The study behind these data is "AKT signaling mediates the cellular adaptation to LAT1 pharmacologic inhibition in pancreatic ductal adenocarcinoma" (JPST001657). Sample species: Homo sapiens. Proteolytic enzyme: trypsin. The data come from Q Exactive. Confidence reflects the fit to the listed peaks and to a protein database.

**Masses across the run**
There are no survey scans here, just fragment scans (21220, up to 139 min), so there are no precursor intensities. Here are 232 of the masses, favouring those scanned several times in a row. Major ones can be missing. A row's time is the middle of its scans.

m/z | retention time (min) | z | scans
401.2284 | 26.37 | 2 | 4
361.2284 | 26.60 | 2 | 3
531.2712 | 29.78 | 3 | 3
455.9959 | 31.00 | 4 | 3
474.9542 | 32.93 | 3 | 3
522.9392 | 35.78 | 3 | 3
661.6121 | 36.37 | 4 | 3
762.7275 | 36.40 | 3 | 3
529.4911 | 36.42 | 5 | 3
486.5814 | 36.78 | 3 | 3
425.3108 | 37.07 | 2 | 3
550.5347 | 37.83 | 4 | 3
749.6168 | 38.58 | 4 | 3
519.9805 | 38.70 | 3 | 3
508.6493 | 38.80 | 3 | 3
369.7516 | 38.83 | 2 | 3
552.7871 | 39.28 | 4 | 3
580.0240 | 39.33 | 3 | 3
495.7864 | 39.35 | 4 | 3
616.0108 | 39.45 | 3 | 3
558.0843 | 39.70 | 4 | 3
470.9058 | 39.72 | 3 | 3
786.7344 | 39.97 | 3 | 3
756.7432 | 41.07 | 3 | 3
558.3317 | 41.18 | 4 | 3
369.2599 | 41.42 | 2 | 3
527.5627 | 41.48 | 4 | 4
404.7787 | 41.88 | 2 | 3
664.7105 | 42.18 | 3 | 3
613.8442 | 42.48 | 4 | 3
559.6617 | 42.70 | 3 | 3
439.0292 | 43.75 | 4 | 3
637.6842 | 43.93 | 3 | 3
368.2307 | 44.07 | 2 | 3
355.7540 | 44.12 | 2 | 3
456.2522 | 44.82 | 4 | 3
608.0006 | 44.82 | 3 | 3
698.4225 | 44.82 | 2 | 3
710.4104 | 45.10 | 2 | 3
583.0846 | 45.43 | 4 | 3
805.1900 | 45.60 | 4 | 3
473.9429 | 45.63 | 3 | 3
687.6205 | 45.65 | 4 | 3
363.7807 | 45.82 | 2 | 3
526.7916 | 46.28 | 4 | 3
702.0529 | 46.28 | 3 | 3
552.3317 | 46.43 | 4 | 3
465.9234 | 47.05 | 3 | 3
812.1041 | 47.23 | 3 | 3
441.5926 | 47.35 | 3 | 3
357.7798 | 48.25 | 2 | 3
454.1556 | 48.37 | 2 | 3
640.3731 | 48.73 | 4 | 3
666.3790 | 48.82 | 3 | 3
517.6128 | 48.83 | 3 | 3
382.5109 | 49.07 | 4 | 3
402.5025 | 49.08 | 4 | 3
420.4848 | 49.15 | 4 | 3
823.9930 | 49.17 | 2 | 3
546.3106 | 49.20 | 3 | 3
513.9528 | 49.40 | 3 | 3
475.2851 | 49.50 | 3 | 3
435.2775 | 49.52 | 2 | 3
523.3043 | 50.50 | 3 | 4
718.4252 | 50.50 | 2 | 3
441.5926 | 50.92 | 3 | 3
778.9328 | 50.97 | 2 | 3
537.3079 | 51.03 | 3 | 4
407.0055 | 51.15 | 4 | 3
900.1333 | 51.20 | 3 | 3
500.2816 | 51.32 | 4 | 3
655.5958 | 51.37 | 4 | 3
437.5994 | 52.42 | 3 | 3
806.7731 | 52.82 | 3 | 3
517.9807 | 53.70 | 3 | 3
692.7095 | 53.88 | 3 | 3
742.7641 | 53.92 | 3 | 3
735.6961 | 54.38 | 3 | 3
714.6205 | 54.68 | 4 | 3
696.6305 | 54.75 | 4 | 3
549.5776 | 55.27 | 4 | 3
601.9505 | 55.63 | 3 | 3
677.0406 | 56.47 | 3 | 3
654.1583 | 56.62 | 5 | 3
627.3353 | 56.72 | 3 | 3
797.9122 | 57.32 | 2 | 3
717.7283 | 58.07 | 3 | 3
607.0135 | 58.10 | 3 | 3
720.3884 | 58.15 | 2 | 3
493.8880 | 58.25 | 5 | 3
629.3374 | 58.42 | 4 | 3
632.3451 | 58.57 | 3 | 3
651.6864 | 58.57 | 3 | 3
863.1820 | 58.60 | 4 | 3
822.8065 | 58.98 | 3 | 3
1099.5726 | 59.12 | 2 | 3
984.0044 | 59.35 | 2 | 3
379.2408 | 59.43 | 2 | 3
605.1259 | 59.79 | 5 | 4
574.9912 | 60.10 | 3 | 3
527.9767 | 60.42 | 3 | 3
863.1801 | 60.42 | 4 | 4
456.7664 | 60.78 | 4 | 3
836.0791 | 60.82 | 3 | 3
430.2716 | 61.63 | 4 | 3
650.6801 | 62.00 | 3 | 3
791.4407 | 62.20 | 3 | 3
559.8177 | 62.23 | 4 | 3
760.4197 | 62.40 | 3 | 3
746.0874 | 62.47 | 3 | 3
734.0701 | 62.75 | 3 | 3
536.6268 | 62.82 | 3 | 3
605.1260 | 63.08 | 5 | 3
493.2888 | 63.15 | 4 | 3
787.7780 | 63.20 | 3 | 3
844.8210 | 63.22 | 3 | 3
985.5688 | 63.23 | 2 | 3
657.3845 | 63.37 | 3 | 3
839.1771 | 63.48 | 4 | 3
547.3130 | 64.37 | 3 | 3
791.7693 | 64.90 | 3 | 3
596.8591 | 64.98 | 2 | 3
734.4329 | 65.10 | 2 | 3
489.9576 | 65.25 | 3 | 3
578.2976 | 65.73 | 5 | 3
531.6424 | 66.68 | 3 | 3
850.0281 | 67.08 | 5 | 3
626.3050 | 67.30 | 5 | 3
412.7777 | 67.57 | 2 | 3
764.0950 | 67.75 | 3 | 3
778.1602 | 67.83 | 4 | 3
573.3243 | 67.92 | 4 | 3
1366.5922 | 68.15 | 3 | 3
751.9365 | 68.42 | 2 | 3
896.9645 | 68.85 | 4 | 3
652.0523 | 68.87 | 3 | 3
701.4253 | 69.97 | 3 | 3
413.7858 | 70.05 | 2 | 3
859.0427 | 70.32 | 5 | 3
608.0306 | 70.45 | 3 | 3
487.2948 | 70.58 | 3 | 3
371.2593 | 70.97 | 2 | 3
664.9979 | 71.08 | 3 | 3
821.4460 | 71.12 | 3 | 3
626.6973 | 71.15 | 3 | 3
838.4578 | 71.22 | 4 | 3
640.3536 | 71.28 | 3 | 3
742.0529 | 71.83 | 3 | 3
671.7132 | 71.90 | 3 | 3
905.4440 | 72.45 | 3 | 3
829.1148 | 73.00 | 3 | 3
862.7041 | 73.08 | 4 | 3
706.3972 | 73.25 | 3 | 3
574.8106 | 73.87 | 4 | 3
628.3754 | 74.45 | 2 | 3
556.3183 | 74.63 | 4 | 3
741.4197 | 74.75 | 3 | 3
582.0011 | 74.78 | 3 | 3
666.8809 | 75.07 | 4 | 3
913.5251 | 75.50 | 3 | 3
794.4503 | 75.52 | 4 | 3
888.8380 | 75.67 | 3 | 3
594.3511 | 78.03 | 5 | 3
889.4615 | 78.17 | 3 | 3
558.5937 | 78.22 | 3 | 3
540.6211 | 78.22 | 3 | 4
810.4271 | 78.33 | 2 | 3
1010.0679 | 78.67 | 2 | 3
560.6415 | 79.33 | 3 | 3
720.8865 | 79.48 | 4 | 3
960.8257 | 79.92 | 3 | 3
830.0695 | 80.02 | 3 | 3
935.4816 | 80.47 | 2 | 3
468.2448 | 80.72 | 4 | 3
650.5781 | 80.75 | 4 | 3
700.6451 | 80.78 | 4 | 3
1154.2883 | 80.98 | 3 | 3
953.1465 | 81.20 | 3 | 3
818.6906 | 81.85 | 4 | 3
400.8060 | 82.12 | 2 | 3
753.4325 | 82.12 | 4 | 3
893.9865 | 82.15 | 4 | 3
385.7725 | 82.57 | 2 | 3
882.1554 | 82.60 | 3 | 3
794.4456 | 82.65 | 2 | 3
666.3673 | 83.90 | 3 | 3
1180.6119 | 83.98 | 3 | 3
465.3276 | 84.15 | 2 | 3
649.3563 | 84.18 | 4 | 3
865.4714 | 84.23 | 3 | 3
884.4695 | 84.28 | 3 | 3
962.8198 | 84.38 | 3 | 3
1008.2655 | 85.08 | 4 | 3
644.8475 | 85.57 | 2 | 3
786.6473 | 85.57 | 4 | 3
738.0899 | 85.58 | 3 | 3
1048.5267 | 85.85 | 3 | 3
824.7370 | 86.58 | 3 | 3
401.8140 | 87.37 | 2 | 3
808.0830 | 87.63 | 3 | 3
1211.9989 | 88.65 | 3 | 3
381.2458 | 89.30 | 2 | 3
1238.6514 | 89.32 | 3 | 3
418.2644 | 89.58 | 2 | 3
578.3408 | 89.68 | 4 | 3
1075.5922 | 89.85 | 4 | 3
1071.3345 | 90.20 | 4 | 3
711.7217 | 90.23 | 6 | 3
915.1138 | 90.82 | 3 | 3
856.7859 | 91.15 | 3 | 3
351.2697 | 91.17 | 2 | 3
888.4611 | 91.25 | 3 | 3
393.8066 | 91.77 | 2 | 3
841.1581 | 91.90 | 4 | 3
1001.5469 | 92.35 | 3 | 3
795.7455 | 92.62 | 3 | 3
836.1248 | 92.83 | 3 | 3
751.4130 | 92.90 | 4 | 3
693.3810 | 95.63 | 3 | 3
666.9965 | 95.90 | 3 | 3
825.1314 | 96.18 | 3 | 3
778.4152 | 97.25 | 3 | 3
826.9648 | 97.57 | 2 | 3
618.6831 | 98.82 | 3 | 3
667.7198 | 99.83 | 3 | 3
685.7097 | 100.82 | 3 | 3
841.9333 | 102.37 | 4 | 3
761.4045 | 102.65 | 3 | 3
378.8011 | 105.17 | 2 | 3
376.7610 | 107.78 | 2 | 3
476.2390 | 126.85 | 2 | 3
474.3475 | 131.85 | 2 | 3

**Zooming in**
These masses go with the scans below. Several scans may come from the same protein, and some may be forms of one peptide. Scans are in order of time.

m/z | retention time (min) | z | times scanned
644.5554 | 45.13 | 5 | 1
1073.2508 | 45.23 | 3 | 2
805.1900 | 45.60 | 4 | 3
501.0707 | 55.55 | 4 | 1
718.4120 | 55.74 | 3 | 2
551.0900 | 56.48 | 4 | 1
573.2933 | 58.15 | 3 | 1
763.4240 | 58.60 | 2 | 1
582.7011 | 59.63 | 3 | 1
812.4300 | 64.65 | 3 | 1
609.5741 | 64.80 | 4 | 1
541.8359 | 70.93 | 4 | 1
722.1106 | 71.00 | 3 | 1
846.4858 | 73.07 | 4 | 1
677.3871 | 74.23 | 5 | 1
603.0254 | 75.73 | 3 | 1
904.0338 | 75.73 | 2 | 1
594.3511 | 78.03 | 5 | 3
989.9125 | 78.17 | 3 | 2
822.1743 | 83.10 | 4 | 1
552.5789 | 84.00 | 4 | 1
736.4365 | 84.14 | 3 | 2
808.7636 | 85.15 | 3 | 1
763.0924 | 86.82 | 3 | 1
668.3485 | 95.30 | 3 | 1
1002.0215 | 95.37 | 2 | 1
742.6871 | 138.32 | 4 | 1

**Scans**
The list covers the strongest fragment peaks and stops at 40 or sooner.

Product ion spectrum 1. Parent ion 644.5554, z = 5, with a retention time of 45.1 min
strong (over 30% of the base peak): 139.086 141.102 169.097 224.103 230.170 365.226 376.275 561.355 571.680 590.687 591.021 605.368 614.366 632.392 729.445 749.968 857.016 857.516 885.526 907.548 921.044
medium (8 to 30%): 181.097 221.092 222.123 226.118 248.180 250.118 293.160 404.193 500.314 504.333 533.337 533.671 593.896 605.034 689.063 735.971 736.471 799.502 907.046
Likeliest peptide: [TMT6plex]-K[TMT6plex]NQK[TMT6plex]PSQVN[Deamidated]GAPGS[Phospho]PTEPAGQK[TMT6plex] as its M+1 isotope
Confidence: highly likely, 90%
Protein: Myb-binding protein 1A (MYBBP1A, Q9BQG0)
Peak assignments:
- 376.28: y1 +K[TMT6plex]
- 504.33: y2 +Q
- 561.36: y3 +G
- 632.39: y4 +A
- 729.45: y5 +P
- 365.23: y5++
- 593.90: b4++
- 749.97: b7++ +PSQ
- 500.31: b7+++
- 799.50: b8++ +V
- 533.34: b8+++
- 857.02: b9++ +N[Deamidated]
- 571.68: b9+++
- 885.53: b10++ +G
- 590.69: b10+++
- 921.04: b11++ +A
- 614.37: b11+++
- 141.10: internal AP-CO
- 169.10: internal AP
- 226.12: internal GAP
- 230.17: intact tag
- 533.67: b8+++ iso1
- 591.02: b10+++ iso1
- 857.52: b9++ iso1

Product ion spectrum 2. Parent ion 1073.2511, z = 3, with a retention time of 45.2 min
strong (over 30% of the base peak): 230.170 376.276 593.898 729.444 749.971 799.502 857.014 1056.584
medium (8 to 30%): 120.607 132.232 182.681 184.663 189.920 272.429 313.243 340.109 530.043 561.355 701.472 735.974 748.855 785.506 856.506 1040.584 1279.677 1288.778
Likeliest peptide: [TMT6plex]-K[TMT6plex]NQK[TMT6plex]PSQVN[Deamidated]GAPGS[Phospho]PTEPAGQK[TMT6plex]
Confidence: highly likely, 90%
Protein: Myb-binding protein 1A (MYBBP1A, Q9BQG0)
Peak assignments:
- 376.28: y1 +K[TMT6plex]
- 561.36: y3 +GQ
- 729.44: y5 +PA
- 1056.58: y8 +PTE
- 701.47: b2 +[TMT6plex]-K[TMT6plex]N
- 593.90: b4++ +QK[TMT6plex]
- 749.97: b7++ +PSQ
- 799.50: b8++ +V
- 857.01: b9++ +N[Deamidated]
- 1279.68: y11-H3PO4
- 1040.58: precursor-H3PO4+++
- 230.17: intact tag

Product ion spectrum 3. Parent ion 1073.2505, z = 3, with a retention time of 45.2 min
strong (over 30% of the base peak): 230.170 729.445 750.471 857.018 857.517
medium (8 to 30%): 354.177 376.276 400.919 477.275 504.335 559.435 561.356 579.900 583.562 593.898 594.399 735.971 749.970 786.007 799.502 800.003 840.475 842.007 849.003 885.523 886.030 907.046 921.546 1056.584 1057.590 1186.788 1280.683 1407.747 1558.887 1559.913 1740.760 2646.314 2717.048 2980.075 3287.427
Same precursor as scan 2 and at about the same time. Shared peaks include scan 2's b4++, b7++, b8++, b9++, y1, y3, y5 and y8.
Likeliest peptide: [TMT6plex]-K[TMT6plex]NQK[TMT6plex]PSQVN[Deamidated]GAPGS[Phospho]PTEPAGQK[TMT6plex]
Confidence: highly likely, 90%
Protein: Myb-binding protein 1A (MYBBP1A, Q9BQG0)
Peak assignments:
- 376.28: y1 +K[TMT6plex]
- 504.34: y2 +Q
- 561.36: y3 +G
- 729.45: y5 +PA
- 1056.58: y8 +PTE
- 1186.79: b4
- 593.90: b4++
- 749.97: b7++ +PSQ
- 799.50: b8++ +V
- 857.02: b9++ +N[Deamidated]
- 885.52: b10++ +G
- 840.48: y6-H2O
- 1407.75: y13-H3PO4
- 559.44: a1
- 354.18: internal PAGQ
- 230.17: intact tag
- 594.40: b4++ iso1
- 750.47: b7++ iso1
- 800.00: b8++ iso1
- 857.52: b9++ iso1
- 886.03: b10++ iso1
- 1057.59: y8 iso1

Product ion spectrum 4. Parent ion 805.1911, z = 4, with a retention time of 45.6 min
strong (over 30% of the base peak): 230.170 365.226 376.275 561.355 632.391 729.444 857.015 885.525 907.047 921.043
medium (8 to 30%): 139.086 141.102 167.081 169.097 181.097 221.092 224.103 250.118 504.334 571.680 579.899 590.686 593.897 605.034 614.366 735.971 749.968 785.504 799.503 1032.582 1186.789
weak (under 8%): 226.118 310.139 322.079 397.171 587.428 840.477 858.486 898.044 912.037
Same neutral mass as scan 2, at another charge and at about the same time. Recurring here: that scan's b4++, b7++, b8++, b9++, y1, y3 and y5.
Likeliest peptide: [TMT6plex]-K[TMT6plex]NQK[TMT6plex]PSQVN[Deamidated]GAPGS[Phospho]PTEPAGQK[TMT6plex]
Confidence: highly likely, 90%
Protein: Myb-binding protein 1A (MYBBP1A, Q9BQG0)
Peak assignments:
- 376.28: y1 +K[TMT6plex]
- 504.33: y2 +Q
- 561.36: y3 +G
- 632.39: y4 +A
- 729.44: y5 +P
- 365.23: y5++
- 858.49: y6 +E
- 587.43: b1 +[TMT6plex]-K[TMT6plex]
- 1186.79: b4 +NQK[TMT6plex]
- 593.90: b4++
- 749.97: b7++ +PSQ
- 799.50: b8++ +V
- 857.02: b9++ +N[Deamidated]
- 571.68: b9+++
- 885.53: b10++ +G
- 590.69: b10+++
- 921.04: b11++ +A
- 614.37: b11+++
- 840.48: y6-H2O
- 912.04: b11-H2O++
- 141.10: internal AP-CO
- 169.10: internal AP
- 226.12: internal GAP
- 322.08: internal PGS[Phospho]
- 230.17: intact tag

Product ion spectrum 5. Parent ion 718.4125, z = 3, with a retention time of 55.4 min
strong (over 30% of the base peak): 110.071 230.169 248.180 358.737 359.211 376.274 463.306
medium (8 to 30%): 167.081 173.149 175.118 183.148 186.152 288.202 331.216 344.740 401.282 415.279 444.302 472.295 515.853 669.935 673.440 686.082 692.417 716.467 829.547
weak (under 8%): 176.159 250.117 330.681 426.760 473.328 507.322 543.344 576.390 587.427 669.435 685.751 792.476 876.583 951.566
Likeliest peptide: [TMT6plex]-K[TMT6plex]EIPSATQS[Phospho]PISK[TMT6plex]
Confidence: highly likely, 85%
Next best: [TMT6plex]-K[TMT6plex]EIPSAT[Phospho]QSPISK[TMT6plex] [less likely, 10%]
Protein: Myb-binding protein 1A (MYBBP1A, Q9BQG0)
Peak assignments, taking the likeliest candidate:
- 376.27: y1 +K[TMT6plex]
- 463.31: y2 +S
- 576.39: y3 +I
- 673.44: y4 +P
- 587.43: b1 +[TMT6plex]-K[TMT6plex]
- 716.47: b2 +E
- 358.74: b2++
- 829.55: b3 +I
- 415.28: b3++
- 507.32: b5++ +PS
- 685.75: precursor-H3PO4+++
- 230.17: intact tag
- 686.08: precursor-H3PO4+++ iso1

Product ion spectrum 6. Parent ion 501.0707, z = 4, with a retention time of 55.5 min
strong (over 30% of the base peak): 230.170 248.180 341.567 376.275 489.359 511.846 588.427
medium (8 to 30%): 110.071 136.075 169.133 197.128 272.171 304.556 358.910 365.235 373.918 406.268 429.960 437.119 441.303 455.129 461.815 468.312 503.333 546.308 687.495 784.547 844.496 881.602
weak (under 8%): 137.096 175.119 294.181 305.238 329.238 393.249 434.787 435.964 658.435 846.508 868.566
Likeliest peptide: [TMT6plex]-VRPK[TMT6plex]T[Phospho]PPVVIK[TMT6plex]
Confidence: almost certain, 99%
Protein: Synapse-associated protein 1 (SYAP1, Q96A49)
Peak assignments:
- 376.28: y1 +K[TMT6plex]
- 489.36: y2 +I
- 588.43: y3 +V
- 687.50: y4 +V
- 784.55: y5 +P
- 881.60: y6 +P
- 441.30: y6++
- 329.24: b1 +[TMT6plex]-V
- 468.31: b2-NH3
- 461.82: b4-NH3++
- 511.85: b5-H3PO4++
- 658.44: b8-H3PO4++
- 294.18: internal PPV
- 393.25: internal PPVV
- 230.17: intact tag

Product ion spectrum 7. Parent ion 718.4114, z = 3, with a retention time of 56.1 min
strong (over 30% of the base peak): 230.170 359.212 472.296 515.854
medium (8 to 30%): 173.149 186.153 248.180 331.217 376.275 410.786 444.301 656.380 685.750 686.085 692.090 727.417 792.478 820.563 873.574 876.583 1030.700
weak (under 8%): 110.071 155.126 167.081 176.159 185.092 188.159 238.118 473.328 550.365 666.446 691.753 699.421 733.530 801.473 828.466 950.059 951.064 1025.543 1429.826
Likeliest peptide: [TMT6plex]-EIPSATQS[Phospho]PISK[TMT6plex]K[TMT6plex]
Confidence: almost certain, 99%
Protein: Myb-binding protein 1A (MYBBP1A, Q9BQG0)
Peak assignments:
- 376.28: y1 +K[TMT6plex]
- 733.53: y2 +K[TMT6plex]
- 820.56: y3 +S
- 410.79: y3++
- 1030.70: y5 +PI
- 515.85: y5++
- 359.21: b1 +[TMT6plex]-E
- 472.30: b2 +I
- 656.38: b4 +PS
- 727.42: b5 +A
- 828.47: b6 +T
- 550.37: y6-H3PO4++
- 792.48: y11-H3PO4++
- 1025.54: b8-H3PO4
- 331.22: a1
- 444.30: a2
- 699.42: a5
- 685.75: precursor-H3PO4+++
- 167.08: internal PS-H2O
- 185.09: internal PS
- 230.17: intact tag
- 686.09: precursor-H3PO4+++ iso1

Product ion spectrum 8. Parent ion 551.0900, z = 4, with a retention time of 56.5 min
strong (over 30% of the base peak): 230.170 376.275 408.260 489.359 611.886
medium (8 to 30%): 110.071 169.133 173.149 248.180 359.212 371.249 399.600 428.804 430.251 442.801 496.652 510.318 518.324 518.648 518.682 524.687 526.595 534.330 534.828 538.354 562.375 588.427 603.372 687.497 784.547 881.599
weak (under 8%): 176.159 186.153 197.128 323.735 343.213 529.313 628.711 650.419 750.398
Compared with scan 6, the neutral mass is about 200.08 Da heavier. Shared peaks include scan 6's y1, y2, y3, y4, y5 and y6. Shifted by that mass: scan 6's b1 to 529.31 (b3 here).
Likeliest peptide: [TMT6plex]-EAVRPK[TMT6plex]T[Phospho]PPVVIK[TMT6plex]
Confidence: almost certain, 99%
Protein: Synapse-associated protein 1 (SYAP1, Q96A49)
Peak assignments:
- 376.28: y1 +K[TMT6plex]
- 489.36: y2 +I
- 588.43: y3 +V
- 687.50: y4 +V
- 784.55: y5 +P
- 881.60: y6 +P
- 359.21: b1 +[TMT6plex]-E
- 430.25: b2 +A
- 529.31: b3 +V
- 343.21: b4++ +R
- 611.89: b7-H3PO4++
- 526.60: precursor-H3PO4++++
- 230.17: intact tag

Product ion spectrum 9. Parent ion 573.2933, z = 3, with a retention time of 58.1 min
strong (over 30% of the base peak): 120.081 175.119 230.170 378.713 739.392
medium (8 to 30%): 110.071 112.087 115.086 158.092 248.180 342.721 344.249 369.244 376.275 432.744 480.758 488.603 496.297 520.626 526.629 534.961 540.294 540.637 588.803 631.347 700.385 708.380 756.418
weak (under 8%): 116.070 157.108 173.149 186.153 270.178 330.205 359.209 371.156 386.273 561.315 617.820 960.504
Likeliest peptide: [TMT6plex]-RPTGDFGFS[Phospho]LRR
Confidence: almost certain, 99%
Protein: Unconventional myosin-XVIIIa (MYO18A, Q92614)
Peak assignments:
- 175.12: y1 +R
- 386.27: b1 +[TMT6plex]-R
- 756.42: b5
- 378.71: b5++
- 960.50: b7 +FG
- 480.76: b7++
- 157.11: y1-H2O
- 158.09: y1-NH3
- 359.21: y6-H3PO4++
- 432.74: y7-H3PO4++
- 617.82: y11-H3PO4++
- 739.39: b5-NH3
- 588.80: b9-H3PO4++
- 540.64: precursor-H3PO4+++
- 371.16: internal PTGD
- 112.09: immonium R-NH3
- 120.08: immonium F
- 230.17: intact tag

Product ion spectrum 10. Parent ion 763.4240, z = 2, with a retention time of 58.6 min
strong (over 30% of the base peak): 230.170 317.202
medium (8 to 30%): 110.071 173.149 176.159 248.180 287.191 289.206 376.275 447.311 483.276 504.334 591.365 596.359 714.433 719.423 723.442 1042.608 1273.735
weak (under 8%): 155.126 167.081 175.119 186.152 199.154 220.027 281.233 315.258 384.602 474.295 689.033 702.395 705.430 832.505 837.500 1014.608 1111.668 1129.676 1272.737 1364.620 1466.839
Likeliest peptide: [TMT6plex]-SPS[Phospho]LLQSGAK[TMT6plex]
Confidence: highly likely, 95%
Protein: Myb-binding protein 1A (MYBBP1A, Q9BQG0)
Peak assignments:
- 376.28: y1 +K[TMT6plex]
- 447.31: y2 +A
- 504.33: y3 +G
- 591.37: y4 +S
- 719.42: y5 +Q
- 832.51: y6 +L
- 317.20: b1 +[TMT6plex]-S
- 702.40: y5-NH3
- 1014.61: y8-H3PO4
- 1111.67: y9-H3PO4
- 483.28: b3-H3PO4
- 596.36: b4-H3PO4
- 837.50: b6-H3PO4
- 289.21: a1
- 714.43: precursor-H3PO4++
- 230.17: intact tag

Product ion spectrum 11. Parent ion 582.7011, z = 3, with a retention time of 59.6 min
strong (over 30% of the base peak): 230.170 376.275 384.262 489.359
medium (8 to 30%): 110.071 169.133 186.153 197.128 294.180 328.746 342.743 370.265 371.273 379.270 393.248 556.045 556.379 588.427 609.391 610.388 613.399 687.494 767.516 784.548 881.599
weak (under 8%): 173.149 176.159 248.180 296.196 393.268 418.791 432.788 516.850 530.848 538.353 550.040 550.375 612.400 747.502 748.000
Relative to scan 6, the neutral mass is about 255.17 Da lighter. The peaks in common include scan 6's y1, y2, y3, y4, y5 and y6.
Likeliest peptide: [TMT6plex]-PK[TMT6plex]T[Phospho]PPVVIK[TMT6plex]
Confidence: almost certain, 99%
Protein: Synapse-associated protein 1 (SYAP1, Q96A49)
Peak assignments:
- 376.28: y1 +K[TMT6plex]
- 489.36: y2 +I
- 588.43: y3 +V
- 687.49: y4 +V
- 784.55: y5 +P
- 881.60: y6 +P
- 342.74: b2++ +[TMT6plex]-PK[TMT6plex]
- 767.52: b3-H3PO4
- 384.26: b3-H3PO4++
- 432.79: b4-H3PO4++
- 530.85: b6-H3PO4++
- 550.04: precursor-H3PO4+++
- 169.13: internal PV-CO
- 197.13: internal PV
- 294.18: internal PPV
- 296.20: internal PVV
- 393.25: internal PPVV
- 230.17: intact tag
- 550.38: precursor-H3PO4+++ iso1

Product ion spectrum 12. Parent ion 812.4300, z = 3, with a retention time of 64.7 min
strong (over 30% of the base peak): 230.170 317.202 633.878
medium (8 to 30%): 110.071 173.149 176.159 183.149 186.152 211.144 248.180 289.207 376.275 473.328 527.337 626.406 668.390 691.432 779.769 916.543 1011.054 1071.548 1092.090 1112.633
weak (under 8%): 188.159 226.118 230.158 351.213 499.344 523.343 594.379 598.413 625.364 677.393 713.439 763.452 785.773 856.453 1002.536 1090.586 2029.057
Likeliest peptide: [TMT6plex]-SPLVSSSDS[Phospho]PPRPQPAFK[TMT6plex]
Confidence: highly likely, 90%
Protein: Reticulon-4 (RTN4, Q9NQC3)
Peak assignments:
- 376.28: y1 +K[TMT6plex]
- 523.34: y2 +F
- 594.38: y3 +A
- 691.43: y4 +P
- 916.54: y6 +PQ
- 633.88: y9++ +PPR
- 317.20: b1 +[TMT6plex]-S
- 527.34: b3 +PL
- 626.41: b4 +V
- 713.44: b5 +S
- 1002.54: b8 +SSD
- 625.36: y9-NH3++
- 668.39: y10-H3PO4++
- 856.45: y14-H3PO4++
- 1011.05: y17-H3PO4++
- 1071.55: b9-H3PO4
- 289.21: a1
- 499.34: a3
- 598.41: a4
- 779.77: precursor-H3PO4+++
- 183.15: internal PL-CO
- 211.14: internal PL
- 226.12: internal PQ
- 351.21: internal PPR
- 230.17: intact tag

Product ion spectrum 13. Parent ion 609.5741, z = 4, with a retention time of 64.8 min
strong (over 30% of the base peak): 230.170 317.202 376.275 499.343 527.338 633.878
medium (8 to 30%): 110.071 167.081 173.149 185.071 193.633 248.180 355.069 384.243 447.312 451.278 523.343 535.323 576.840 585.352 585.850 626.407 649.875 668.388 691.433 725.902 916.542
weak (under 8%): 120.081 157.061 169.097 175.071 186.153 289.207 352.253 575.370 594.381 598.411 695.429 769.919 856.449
Same neutral mass as scan 12, at another charge and at about the same time. The peaks in common include that scan's b3, b4, y1, y2, y3, y4, y6 and y9++.
Likeliest peptide: [TMT6plex]-SPLVSSSDS[Phospho]PPRPQPAFK[TMT6plex]
Confidence: almost certain, 98%
Protein: Reticulon-4 (RTN4, Q9NQC3)
Peak assignments:
- 376.28: y1 +K[TMT6plex]
- 523.34: y2 +F
- 594.38: y3 +A
- 691.43: y4 +P
- 916.54: y6 +PQ
- 585.35: y8++ +PR
- 633.88: y9++ +P
- 317.20: b1 +[TMT6plex]-S
- 527.34: b3 +PL
- 626.41: b4 +V
- 576.84: y8-NH3++
- 668.39: y10-H3PO4++
- 725.90: y11-H3PO4++
- 856.45: y14-H3PO4++
- 695.43: b5-H2O
- 289.21: a1
- 499.34: a3
- 598.41: a4
- 157.06: internal SS-H2O
- 169.10: internal PA
- 175.07: internal SS
- 120.08: immonium F
- 230.17: intact tag
- 585.85: y8++ iso1

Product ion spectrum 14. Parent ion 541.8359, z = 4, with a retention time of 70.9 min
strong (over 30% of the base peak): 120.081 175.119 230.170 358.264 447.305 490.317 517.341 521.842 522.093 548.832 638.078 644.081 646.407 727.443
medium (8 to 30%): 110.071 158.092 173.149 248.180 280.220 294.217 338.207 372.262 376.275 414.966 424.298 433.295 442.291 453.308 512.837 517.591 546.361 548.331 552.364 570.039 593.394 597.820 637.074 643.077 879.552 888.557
Likeliest peptide: [TMT6plex]-K[TMT6plex]GVLGK[TMT6plex]S[Phospho]PLSALAR
Confidence: highly likely, 90%
Protein: Myb-binding protein 1A (MYBBP1A, Q9BQG0)
Peak assignments:
- 175.12: y1 +R
- 727.44: y7
- 294.22: b1++ +[TMT6plex]-K[TMT6plex]
- 372.26: b3++ +GV
- 424.30: b6+++ +LGK[TMT6plex]
- 158.09: y1-NH3
- 517.34: precursor-H3PO4++++
- 230.17: intact tag
- 517.59: precursor-H3PO4++++ iso1

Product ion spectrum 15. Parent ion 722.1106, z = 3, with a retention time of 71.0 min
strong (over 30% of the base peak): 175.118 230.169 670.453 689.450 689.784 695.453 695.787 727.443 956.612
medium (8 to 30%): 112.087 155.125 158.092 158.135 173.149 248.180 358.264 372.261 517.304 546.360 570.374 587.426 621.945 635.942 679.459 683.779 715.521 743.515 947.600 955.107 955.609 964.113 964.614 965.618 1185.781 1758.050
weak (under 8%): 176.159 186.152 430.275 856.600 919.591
The same neutral mass as scan 14, at another charge and at about the same time. Shared peaks include scan 14's b3++, y1 and y7.
Likeliest peptide: [TMT6plex]-K[TMT6plex]GVLGK[TMT6plex]S[Phospho]PLSALAR
Confidence: almost certain, 99%
Protein: Myb-binding protein 1A (MYBBP1A, Q9BQG0)
Peak assignments:
- 175.12: y1 +R
- 430.28: y4 +ALA
- 517.30: y5 +S
- 727.44: y7 +PL
- 587.43: b1 +[TMT6plex]-K[TMT6plex]
- 743.52: b3 +GV
- 372.26: b3++
- 856.60: b4 +L
- 635.94: b6++ +GK[TMT6plex]
- 158.09: y1-NH3
- 670.45: b7-H3PO4++
- 715.52: a3
- 689.45: precursor-H3PO4+++
- 112.09: immonium R-NH3
- 230.17: intact tag
- 689.78: precursor-H3PO4+++ iso1

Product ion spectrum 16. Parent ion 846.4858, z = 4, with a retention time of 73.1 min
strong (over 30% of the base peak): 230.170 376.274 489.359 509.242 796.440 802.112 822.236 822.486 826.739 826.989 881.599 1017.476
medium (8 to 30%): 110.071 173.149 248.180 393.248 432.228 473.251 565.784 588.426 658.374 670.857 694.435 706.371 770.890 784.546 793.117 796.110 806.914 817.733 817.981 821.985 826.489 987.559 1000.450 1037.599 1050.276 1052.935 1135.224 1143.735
Likeliest peptide: [TMT6plex]-S[Phospho]NGREQDLPLAEAVRPK[TMT6plex]TPPVVIK[TMT6plex] as its M+1 isotope
Confidence: about even, 50%
Next best: [TMT6plex]-S[Phospho]N[Deamidated]GREQDLPLAEAVRPK[TMT6plex]TPPVVIK[TMT6plex] [less likely, 25%]; [TMT6plex]-SNGREQDLPLAEAVRPK[TMT6plex]T[Phospho]PPVVIK[TMT6plex] as its M+1 isotope [less likely, 10%]
Protein: Synapse-associated protein 1 (SYAP1, Q96A49)
Peak assignments, taking the likeliest candidate:
- 376.27: y1 +K[TMT6plex]
- 489.36: y2 +I
- 588.43: y3 +V
- 784.55: y5 +PV
- 881.60: y6 +P
- 1143.74: y17++
- 1135.22: y17-NH3++
- 393.25: internal PPVV
- 230.17: intact tag

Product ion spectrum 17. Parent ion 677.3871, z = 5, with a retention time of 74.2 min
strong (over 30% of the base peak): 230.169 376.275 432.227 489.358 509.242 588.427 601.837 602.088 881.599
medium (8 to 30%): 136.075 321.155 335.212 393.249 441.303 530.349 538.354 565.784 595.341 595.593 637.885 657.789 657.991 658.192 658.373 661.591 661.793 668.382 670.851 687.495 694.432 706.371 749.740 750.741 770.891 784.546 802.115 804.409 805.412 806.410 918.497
Compared with scan 8, this peptide measures about 1181.57 Da heavier. Recurring here: scan 8's y1, y2, y3, y4, y5 and y6.
Likeliest peptide: [TMT6plex]-S[Phospho]N[Deamidated]GREQDLPLAEAVRPK[TMT6plex]TPPVVIK[TMT6plex]
Confidence: about even, 60%
Next best: [TMT6plex]-S[Phospho]NGREQDLPLAEAVRPK[TMT6plex]TPPVVIK[TMT6plex] as its M+1 isotope [less likely, 15%]; [TMT6plex]-SNGREQDLPLAEAVRPK[TMT6plex]T[Phospho]PPVVIK[TMT6plex] as its M+1 isotope [less likely, 5%]
Protein: Synapse-associated protein 1 (SYAP1, Q96A49)
Peak assignments, taking the likeliest candidate:
- 376.28: y1 +K[TMT6plex]
- 489.36: y2 +I
- 588.43: y3 +V
- 687.50: y4 +V
- 784.55: y5 +P
- 881.60: y6 +P
- 441.30: y6++
- 657.79: precursor-H3PO4^5
- 393.25: internal PPVV
- 230.17: intact tag
- 657.99: precursor-H3PO4^5 iso1
- 658.19: precursor-H3PO4^5 iso2

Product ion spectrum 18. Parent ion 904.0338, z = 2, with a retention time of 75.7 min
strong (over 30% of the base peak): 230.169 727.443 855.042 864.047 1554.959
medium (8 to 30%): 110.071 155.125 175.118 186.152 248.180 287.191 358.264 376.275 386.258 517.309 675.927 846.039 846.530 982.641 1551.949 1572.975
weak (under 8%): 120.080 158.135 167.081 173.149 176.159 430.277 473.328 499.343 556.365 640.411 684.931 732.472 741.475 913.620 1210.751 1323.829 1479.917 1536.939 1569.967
Relative to scan 15, the neutral mass is about 357.26 Da lighter. The peaks in common include that scan's y1, y4, y5 and y7. Moved by the same mass: scan 15's b3 to 386.26 (b2 here), b4 to 499.34 (b3 here).
Likeliest peptide: [TMT6plex]-GVLGK[TMT6plex]S[Phospho]PLSALAR
Confidence: almost certain, 99%
Protein: Myb-binding protein 1A (MYBBP1A, Q9BQG0)
Peak assignments:
- 175.12: y1 +R
- 430.28: y4 +ALA
- 517.31: y5 +S
- 727.44: y7 +PL
- 287.19: b1 +[TMT6plex]-G
- 386.26: b2 +V
- 499.34: b3 +L
- 556.37: b4 +G
- 913.62: b5 +K[TMT6plex]
- 1210.75: y10-H3PO4
- 1323.83: y11-H3PO4
- 982.64: b6-H3PO4
- 640.41: b9-H3PO4++
- 675.93: b10-H3PO4++
- 732.47: b11-H3PO4++
- 358.26: a2
- 855.04: precursor-H3PO4++
- 230.17: intact tag

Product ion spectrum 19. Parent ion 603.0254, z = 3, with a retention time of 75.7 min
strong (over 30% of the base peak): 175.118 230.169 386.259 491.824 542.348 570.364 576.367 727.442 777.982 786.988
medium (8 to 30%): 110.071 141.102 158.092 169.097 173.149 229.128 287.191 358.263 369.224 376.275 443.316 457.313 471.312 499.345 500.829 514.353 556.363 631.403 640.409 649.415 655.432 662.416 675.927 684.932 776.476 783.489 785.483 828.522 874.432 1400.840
The same neutral mass as scan 18, in a different charge state and at about the same time. Recurring here: that scan's b1, b2, b3, b4, y1 and y7.
Likeliest peptide: [TMT6plex]-GVLGK[TMT6plex]S[Phospho]PLSALAR
Confidence: almost certain, 99%
Protein: Myb-binding protein 1A (MYBBP1A, Q9BQG0)
Peak assignments:
- 175.12: y1 +R
- 727.44: y7
- 287.19: b1 +[TMT6plex]-G
- 386.26: b2 +V
- 499.35: b3 +L
- 556.36: b4 +G
- 457.31: b5++ +K[TMT6plex]
- 158.09: y1-NH3
- 229.13: y2-NH3
- 662.42: y11-H3PO4++
- 491.82: b6-H3PO4++
- 640.41: b9-H3PO4++
- 675.93: b10-H3PO4++
- 358.26: a2
- 570.36: precursor-H3PO4+++
- 230.17: intact tag

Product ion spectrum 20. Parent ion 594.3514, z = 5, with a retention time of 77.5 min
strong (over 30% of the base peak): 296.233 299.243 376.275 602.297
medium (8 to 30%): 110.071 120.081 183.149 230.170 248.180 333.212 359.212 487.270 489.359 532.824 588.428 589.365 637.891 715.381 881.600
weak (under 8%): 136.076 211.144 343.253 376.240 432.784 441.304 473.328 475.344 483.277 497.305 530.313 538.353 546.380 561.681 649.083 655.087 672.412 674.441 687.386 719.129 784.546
Compared with scan 8, the neutral mass is about 766.39 Da heavier. Recurring here: scan 8's b1, y1, y2, y3, y5 and y6.
Likeliest peptide: [TMT6plex]-EQDLPLAEAVRPK[TMT6plex]T[Phospho]PPVVIK[TMT6plex]
Confidence: highly likely, 90%
Protein: Synapse-associated protein 1 (SYAP1, Q96A49)
Peak assignments:
- 376.28: y1 +K[TMT6plex]
- 489.36: y2 +I
- 588.43: y3 +V
- 784.55: y5 +PV
- 881.60: y6 +P
- 441.30: y6++
- 359.21: b1 +[TMT6plex]-E
- 487.27: b2 +Q
- 602.30: b3 +D
- 715.38: b4 +L
- 687.39: a4
- 183.15: internal LP-CO
- 211.14: internal LP
- 230.17: intact tag

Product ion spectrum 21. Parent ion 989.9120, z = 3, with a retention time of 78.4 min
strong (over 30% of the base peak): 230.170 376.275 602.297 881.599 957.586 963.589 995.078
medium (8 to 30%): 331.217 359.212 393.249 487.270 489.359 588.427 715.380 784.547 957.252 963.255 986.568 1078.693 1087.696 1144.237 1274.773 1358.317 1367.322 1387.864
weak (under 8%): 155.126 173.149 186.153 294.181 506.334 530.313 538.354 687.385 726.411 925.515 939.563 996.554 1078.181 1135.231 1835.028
The same neutral mass as scan 20, in a different charge state. Shared peaks include that scan's b2, b3, b4, y1, y2, y3, y5 and y6.
Likeliest peptide: [TMT6plex]-EQDLPLAEAVRPK[TMT6plex]T[Phospho]PPVVIK[TMT6plex]
Confidence: almost certain, 99%
Protein: Synapse-associated protein 1 (SYAP1, Q96A49)
Peak assignments:
- 376.28: y1 +K[TMT6plex]
- 489.36: y2 +I
- 588.43: y3 +V
- 784.55: y5 +PV
- 881.60: y6 +P
- 359.21: b1 +[TMT6plex]-E
- 487.27: b2 +Q
- 602.30: b3 +D
- 715.38: b4 +L
- 925.52: b6 +PL
- 996.55: b7 +A
- 726.41: b11++
- 1078.18: y16-H3PO4++
- 995.08: b14-H3PO4++
- 331.22: a1
- 687.39: a4
- 957.25: precursor-H3PO4+++
- 294.18: internal PPV
- 393.25: internal PPVV
- 506.33: internal PPVVI
- 230.17: intact tag
- 957.59: precursor-H3PO4+++ iso1

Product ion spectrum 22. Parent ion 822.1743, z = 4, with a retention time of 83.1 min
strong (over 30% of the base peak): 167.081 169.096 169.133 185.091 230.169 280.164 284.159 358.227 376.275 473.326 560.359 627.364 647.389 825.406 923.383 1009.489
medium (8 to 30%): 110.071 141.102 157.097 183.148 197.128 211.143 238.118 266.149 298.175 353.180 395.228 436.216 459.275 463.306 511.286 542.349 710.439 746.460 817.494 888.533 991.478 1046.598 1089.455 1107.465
Likeliest peptide: [TMT6plex]-QPS[Phospho]WDPSPVSSTVPAPSPLSAAAVSPSK[TMT6plex]
Confidence: highly likely, 90%
Protein: Reticulon-4 (RTN4, Q9NQC3)
Peak assignments:
- 376.28: y1 +K[TMT6plex]
- 463.31: y2 +S
- 560.36: y3 +P
- 647.39: y4 +S
- 746.46: y5 +V
- 817.49: y6 +A
- 888.53: y7 +A
- 1046.60: y9 +SA
- 358.23: b1 +[TMT6plex]-Q
- 923.38: b5
- 1107.47: b7 +PS
- 542.35: y3-H2O
- 825.41: b5-H3PO4
- 1009.49: b7-H3PO4
- 1089.46: b7-H2O
- 141.10: internal PA-CO
- 157.10: internal PS-CO
- 167.08: internal PS-H2O
- 169.10: internal PA
- 169.13: internal PV-CO
- 183.15: internal PL-CO
- 185.09: internal PS
- 197.13: internal PV
- 211.14: internal PL
- 266.15: internal PAP
- 280.16: internal TVP-H2O
- 284.16: internal SPV
- 298.18: internal TVP
- 353.18: internal PAPS
- 395.23: internal PSPL
- 511.29: internal PLSAAA
- 230.17: intact tag

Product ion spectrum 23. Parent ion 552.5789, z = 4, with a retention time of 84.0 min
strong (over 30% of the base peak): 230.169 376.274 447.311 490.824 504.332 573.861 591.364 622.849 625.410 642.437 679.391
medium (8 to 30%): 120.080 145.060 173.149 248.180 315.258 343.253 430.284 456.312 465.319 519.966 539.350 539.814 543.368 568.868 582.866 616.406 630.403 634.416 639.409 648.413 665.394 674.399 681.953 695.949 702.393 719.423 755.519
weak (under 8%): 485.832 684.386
Relative to scan 10, the neutral mass is about 681.45 Da heavier. Recurring here: scan 10's y1, y2, y3, y4 and y5.
Likeliest peptide: [TMT6plex]-LSLVIRS[Phospho]PSLLQSGAK[TMT6plex]
Confidence: almost certain, 99%
Protein: Myb-binding protein 1A (MYBBP1A, Q9BQG0)
Peak assignments:
- 376.27: y1 +K[TMT6plex]
- 447.31: y2 +A
- 504.33: y3 +G
- 591.36: y4 +S
- 719.42: y5 +Q
- 343.25: b1 +[TMT6plex]-L
- 430.28: b2 +S
- 543.37: b3 +L
- 642.44: b4 +V
- 755.52: b5 +I
- 456.31: b6++ +R
- 539.81: b7++ +S[Phospho]
- 702.39: y5-NH3
- 490.82: b7-H3PO4++
- 539.35: b8-H3PO4++
- 582.87: b9-H3PO4++
- 622.85: b9-H2O++
- 639.41: b10-H3PO4++
- 679.39: b10-H2O++
- 695.95: b11-H3PO4++
- 315.26: a1
- 145.06: internal SG
- 230.17: intact tag

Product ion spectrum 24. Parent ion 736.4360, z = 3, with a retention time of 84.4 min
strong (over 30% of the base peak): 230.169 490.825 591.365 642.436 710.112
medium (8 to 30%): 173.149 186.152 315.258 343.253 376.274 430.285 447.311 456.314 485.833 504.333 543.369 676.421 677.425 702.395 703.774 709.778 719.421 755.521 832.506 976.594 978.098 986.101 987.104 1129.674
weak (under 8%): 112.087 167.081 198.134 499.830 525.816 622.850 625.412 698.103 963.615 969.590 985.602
The same neutral mass as scan 23, in a different charge state and at about the same time. The peaks in common include scan 23's b4, b5, b6++, y1, y2, y3, y4 and y5.
Likeliest peptide: [TMT6plex]-LSLVIRS[Phospho]PSLLQSGAK[TMT6plex]
Confidence: almost certain, 98%
Protein: Myb-binding protein 1A (MYBBP1A, Q9BQG0)
Peak assignments:
- 376.27: y1 +K[TMT6plex]
- 447.31: y2 +A
- 504.33: y3 +G
- 591.37: y4 +S
- 719.42: y5 +Q
- 832.51: y6 +L
- 1129.67: y9 +PSL
- 343.25: b1 +[TMT6plex]-L
- 430.29: b2 +S
- 543.37: b3 +L
- 642.44: b4 +V
- 755.52: b5 +I
- 456.31: b6++ +R
- 702.40: y5-NH3
- 490.83: b7-H3PO4++
- 622.85: b9-H2O++
- 315.26: a1
- 703.77: precursor-H3PO4+++
- 112.09: immonium R-NH3
- 230.17: intact tag

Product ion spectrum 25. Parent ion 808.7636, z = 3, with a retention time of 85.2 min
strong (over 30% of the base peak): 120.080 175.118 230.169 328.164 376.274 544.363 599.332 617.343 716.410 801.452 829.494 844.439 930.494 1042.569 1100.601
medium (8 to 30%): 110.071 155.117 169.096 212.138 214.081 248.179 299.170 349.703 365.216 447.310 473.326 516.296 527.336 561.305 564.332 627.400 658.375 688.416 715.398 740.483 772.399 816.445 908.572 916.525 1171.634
Likeliest peptide: [TMT6plex]-AGSATVLSGS[Phospho]IAGLEGGSQLALR
Confidence: highly likely, 95%
Protein: Unconventional myosin-XVIIIa (MYO18A, Q92614)
Peak assignments:
- 175.12: y1 +R
- 801.45: y8
- 930.49: y9 +E
- 1100.60: y11 +GL
- 1171.63: y12 +A
- 516.30: b4
- 617.34: b5 +T
- 716.41: b6 +V
- 829.49: b7 +L
- 916.53: b8 +S
- 599.33: b5-H2O
- 1042.57: b10-H3PO4
- 688.42: a6
- 230.17: intact tag

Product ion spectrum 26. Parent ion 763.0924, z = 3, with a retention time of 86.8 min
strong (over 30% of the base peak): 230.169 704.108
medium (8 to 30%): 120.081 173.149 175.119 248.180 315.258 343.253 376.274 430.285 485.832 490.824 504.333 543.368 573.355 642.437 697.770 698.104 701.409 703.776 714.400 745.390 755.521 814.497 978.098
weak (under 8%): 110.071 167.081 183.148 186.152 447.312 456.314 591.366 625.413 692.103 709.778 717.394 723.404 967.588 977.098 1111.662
Compared with scan 23, this peptide measures about 79.97 Da heavier. Shared peaks include scan 23's b2, b3, b4, b5, b6++, y1, y2 and y3.
Likeliest peptide: [TMT6plex]-LSLVIRS[Phospho]PSLLQS[Phospho]GAK[TMT6plex]
Confidence: highly likely, 95%
Protein: Myb-binding protein 1A (MYBBP1A, Q9BQG0)
Peak assignments:
- 376.27: y1 +K[TMT6plex]
- 447.31: y2 +A
- 504.33: y3 +G
- 343.25: b1 +[TMT6plex]-L
- 430.29: b2 +S
- 543.37: b3 +L
- 642.44: b4 +V
- 755.52: b5 +I
- 456.31: b6++ +R
- 573.36: y4-H3PO4
- 701.41: y5-H3PO4
- 814.50: y6-H3PO4
- 1111.66: y9-H3PO4
- 490.82: b7-H3PO4++
- 315.26: a1
- 230.17: intact tag

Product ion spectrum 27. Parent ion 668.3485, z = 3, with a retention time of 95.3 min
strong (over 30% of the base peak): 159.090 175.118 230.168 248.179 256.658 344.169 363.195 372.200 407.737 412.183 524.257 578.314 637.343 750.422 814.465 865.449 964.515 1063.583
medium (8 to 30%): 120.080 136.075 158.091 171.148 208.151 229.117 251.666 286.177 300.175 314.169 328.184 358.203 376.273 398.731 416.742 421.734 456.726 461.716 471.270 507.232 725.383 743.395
Likeliest peptide: [TMT6plex]-RGS[Phospho]SGSVVVDLLYWR
Confidence: highly likely, 90%
Next best: [TMT6plex]-RGSS[Phospho]GSVVVDLLYWR [less likely, 5%]
Protein: a variant or close relative of Reticulon-4 (RTN4, Q9NQC3)
Peak assignments, taking the likeliest candidate:
- 175.12: y1 +R
- 524.26: y3 +YW
- 637.34: y4 +L
- 750.42: y5 +L
- 865.45: y6 +D
- 964.52: y7 +V
- 1063.58: y8 +V
- 158.09: y1-NH3
- 344.17: y2-NH3
- 507.23: y3-NH3
- 256.66: b3-H3PO4++
- 300.18: b4-H3PO4++
- 743.40: b6-H3PO4
- 372.20: b6-H3PO4++
- 412.18: b6-H2O++
- 421.73: b7-H3PO4++
- 461.72: b7-H2O++
- 471.27: b8-H3PO4++
- 578.31: b10-H3PO4++
- 229.12: internal DL
- 314.17: internal VVD
- 328.18: internal VDL
- 136.08: immonium Y
- 159.09: immonium W
- 230.17: intact tag

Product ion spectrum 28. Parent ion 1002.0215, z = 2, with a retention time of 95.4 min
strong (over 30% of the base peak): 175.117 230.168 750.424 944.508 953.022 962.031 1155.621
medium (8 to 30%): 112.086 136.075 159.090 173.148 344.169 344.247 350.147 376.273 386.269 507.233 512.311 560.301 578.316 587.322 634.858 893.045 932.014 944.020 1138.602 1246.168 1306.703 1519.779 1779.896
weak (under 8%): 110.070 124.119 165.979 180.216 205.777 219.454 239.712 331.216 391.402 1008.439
Likeliest peptide: [TMT6plex]-RGS[Phospho]SGSVVVDLLYWR
Confidence: about even, 55%
Next best: [TMT6plex]-RGSS[Phospho]GSVVVDLLYWR [about even, 40%]
Protein: a variant or close relative of Reticulon-4 (RTN4, Q9NQC3)
Peak assignments, taking the likeliest candidate:
- 175.12: y1 +R
- 750.42: y5
- 1306.70: y11
- 386.27: b1 +[TMT6plex]-R
- 344.17: y2-NH3
- 507.23: y3-NH3
- 1519.78: y14-H3PO4
- 512.31: b3-H3PO4
- 1155.62: b10-H3PO4
- 578.32: b10-H3PO4++
- 634.86: b11-H3PO4++
- 953.02: precursor-H3PO4++
- 350.15: internal YW
- 112.09: immonium R-NH3
- 136.08: immonium Y
- 159.09: immonium W
- 230.17: intact tag

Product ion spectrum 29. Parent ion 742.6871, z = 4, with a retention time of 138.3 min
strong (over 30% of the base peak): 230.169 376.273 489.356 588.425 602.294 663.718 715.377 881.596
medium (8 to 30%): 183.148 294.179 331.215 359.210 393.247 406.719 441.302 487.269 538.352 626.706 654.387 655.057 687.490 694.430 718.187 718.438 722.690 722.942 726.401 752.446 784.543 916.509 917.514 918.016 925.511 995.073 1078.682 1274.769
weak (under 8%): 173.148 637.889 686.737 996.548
The same neutral mass as scan 20, in a different charge state, but 61 min later. Recurring here: that scan's b3, b4, y1, y2, y3, y5, y6 and y6++.
Likeliest peptide: [TMT6plex]-EQDLPLAEAVRPK[TMT6plex]T[Phospho]PPVVIK[TMT6plex]
Confidence: almost certain, 99%
Protein: Synapse-associated protein 1 (SYAP1, Q96A49)
Peak assignments:
- 376.27: y1 +K[TMT6plex]
- 489.36: y2 +I
- 588.43: y3 +V
- 687.49: y4 +V
- 784.54: y5 +P
- 881.60: y6 +P
- 441.30: y6++
- 359.21: b1 +[TMT6plex]-E
- 487.27: b2 +Q
- 602.29: b3 +D
- 715.38: b4 +L
- 925.51: b6 +PL
- 996.55: b7 +A
- 726.40: b11++
- 995.07: b14-H3PO4++
- 331.22: a1
- 718.19: precursor-H3PO4++++
- 294.18: internal PPV
- 393.25: internal PPVV
- 230.17: intact tag
- 718.44: precursor-H3PO4++++ iso1

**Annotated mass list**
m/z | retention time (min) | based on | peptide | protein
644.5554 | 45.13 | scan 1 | [TMT6plex]-K[TMT6plex]NQK[TMT6plex]PSQVN[Deamidated]GAPGS[Phospho]PTEPAGQK[TMT6plex] as its M+1 isotope | MYBBP1A
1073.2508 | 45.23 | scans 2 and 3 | [TMT6plex]-K[TMT6plex]NQK[TMT6plex]PSQVN[Deamidated]GAPGS[Phospho]PTEPAGQK[TMT6plex] | MYBBP1A
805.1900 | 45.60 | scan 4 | [TMT6plex]-K[TMT6plex]NQK[TMT6plex]PSQVN[Deamidated]GAPGS[Phospho]PTEPAGQK[TMT6plex] | MYBBP1A
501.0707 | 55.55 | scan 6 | [TMT6plex]-VRPK[TMT6plex]T[Phospho]PPVVIK[TMT6plex] | SYAP1
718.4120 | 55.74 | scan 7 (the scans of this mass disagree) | [TMT6plex]-EIPSATQS[Phospho]PISK[TMT6plex]K[TMT6plex] | MYBBP1A
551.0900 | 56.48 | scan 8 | [TMT6plex]-EAVRPK[TMT6plex]T[Phospho]PPVVIK[TMT6plex] | SYAP1
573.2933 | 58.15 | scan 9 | [TMT6plex]-RPTGDFGFS[Phospho]LRR | MYO18A
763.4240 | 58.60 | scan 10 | [TMT6plex]-SPS[Phospho]LLQSGAK[TMT6plex] | MYBBP1A
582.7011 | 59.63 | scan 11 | [TMT6plex]-PK[TMT6plex]T[Phospho]PPVVIK[TMT6plex] | SYAP1
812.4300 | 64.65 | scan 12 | [TMT6plex]-SPLVSSSDS[Phospho]PPRPQPAFK[TMT6plex] | RTN4
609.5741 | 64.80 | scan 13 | [TMT6plex]-SPLVSSSDS[Phospho]PPRPQPAFK[TMT6plex] | RTN4
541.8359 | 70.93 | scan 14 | [TMT6plex]-K[TMT6plex]GVLGK[TMT6plex]S[Phospho]PLSALAR | MYBBP1A
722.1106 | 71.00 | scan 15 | [TMT6plex]-K[TMT6plex]GVLGK[TMT6plex]S[Phospho]PLSALAR | MYBBP1A
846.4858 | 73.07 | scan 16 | [TMT6plex]-S[Phospho]NGREQDLPLAEAVRPK[TMT6plex]TPPVVIK[TMT6plex] as its M+1 isotope (modification uncertain) | SYAP1
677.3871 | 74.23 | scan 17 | [TMT6plex]-S[Phospho]N[Deamidated]GREQDLPLAEAVRPK[TMT6plex]TPPVVIK[TMT6plex] (modification uncertain) | SYAP1
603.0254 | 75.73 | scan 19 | [TMT6plex]-GVLGK[TMT6plex]S[Phospho]PLSALAR | MYBBP1A
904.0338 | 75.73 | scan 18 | [TMT6plex]-GVLGK[TMT6plex]S[Phospho]PLSALAR | MYBBP1A
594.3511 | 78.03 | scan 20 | [TMT6plex]-EQDLPLAEAVRPK[TMT6plex]T[Phospho]PPVVIK[TMT6plex] | SYAP1
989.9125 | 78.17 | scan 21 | [TMT6plex]-EQDLPLAEAVRPK[TMT6plex]T[Phospho]PPVVIK[TMT6plex] | SYAP1
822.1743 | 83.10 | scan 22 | [TMT6plex]-QPS[Phospho]WDPSPVSSTVPAPSPLSAAAVSPSK[TMT6plex] | RTN4
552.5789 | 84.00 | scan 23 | [TMT6plex]-LSLVIRS[Phospho]PSLLQSGAK[TMT6plex] | MYBBP1A
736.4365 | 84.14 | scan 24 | [TMT6plex]-LSLVIRS[Phospho]PSLLQSGAK[TMT6plex] | MYBBP1A
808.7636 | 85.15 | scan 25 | [TMT6plex]-AGSATVLSGS[Phospho]IAGLEGGSQLALR | MYO18A
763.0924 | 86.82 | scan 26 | [TMT6plex]-LSLVIRS[Phospho]PSLLQS[Phospho]GAK[TMT6plex] | MYBBP1A
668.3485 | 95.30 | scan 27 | [TMT6plex]-RGS[Phospho]SGSVVVDLLYWR (site uncertain) | a variant or close relative of RTN4
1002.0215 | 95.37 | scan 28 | [TMT6plex]-RGS[Phospho]SGSVVVDLLYWR (site uncertain) | a variant or close relative of RTN4
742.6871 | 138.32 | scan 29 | [TMT6plex]-EQDLPLAEAVRPK[TMT6plex]T[Phospho]PPVVIK[TMT6plex] | SYAP1

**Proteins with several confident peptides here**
- Scans 1, 2, 3, 4, 5, 7, 10, 14, 15, 18, 19, 23, 24 and 26: 7 peptides of Myb-binding protein 1A (MYBBP1A, Q9BQG0). These scans cover residues 1155-1168, 1254-1275, 1284-1297 and 1302-1317 of its 1328 residues.
- Scans 6, 8, 11, 16, 17, 20, 21 and 29: 5 peptides of Synapse-associated protein 1 (SYAP1, Q96A49). These scans cover residues 231-254 of its 352 residues.
- Scans 9 and 25: 2 peptides of Unconventional myosin-XVIIIa (MYO18A, Q92614). These scans cover residues 226-237 and 978-1000 of its 2054 residues.
- Scans 12, 13, 22, 27 and 28: 3 peptides of Reticulon-4 (RTN4, Q9NQC3) or of its close relatives.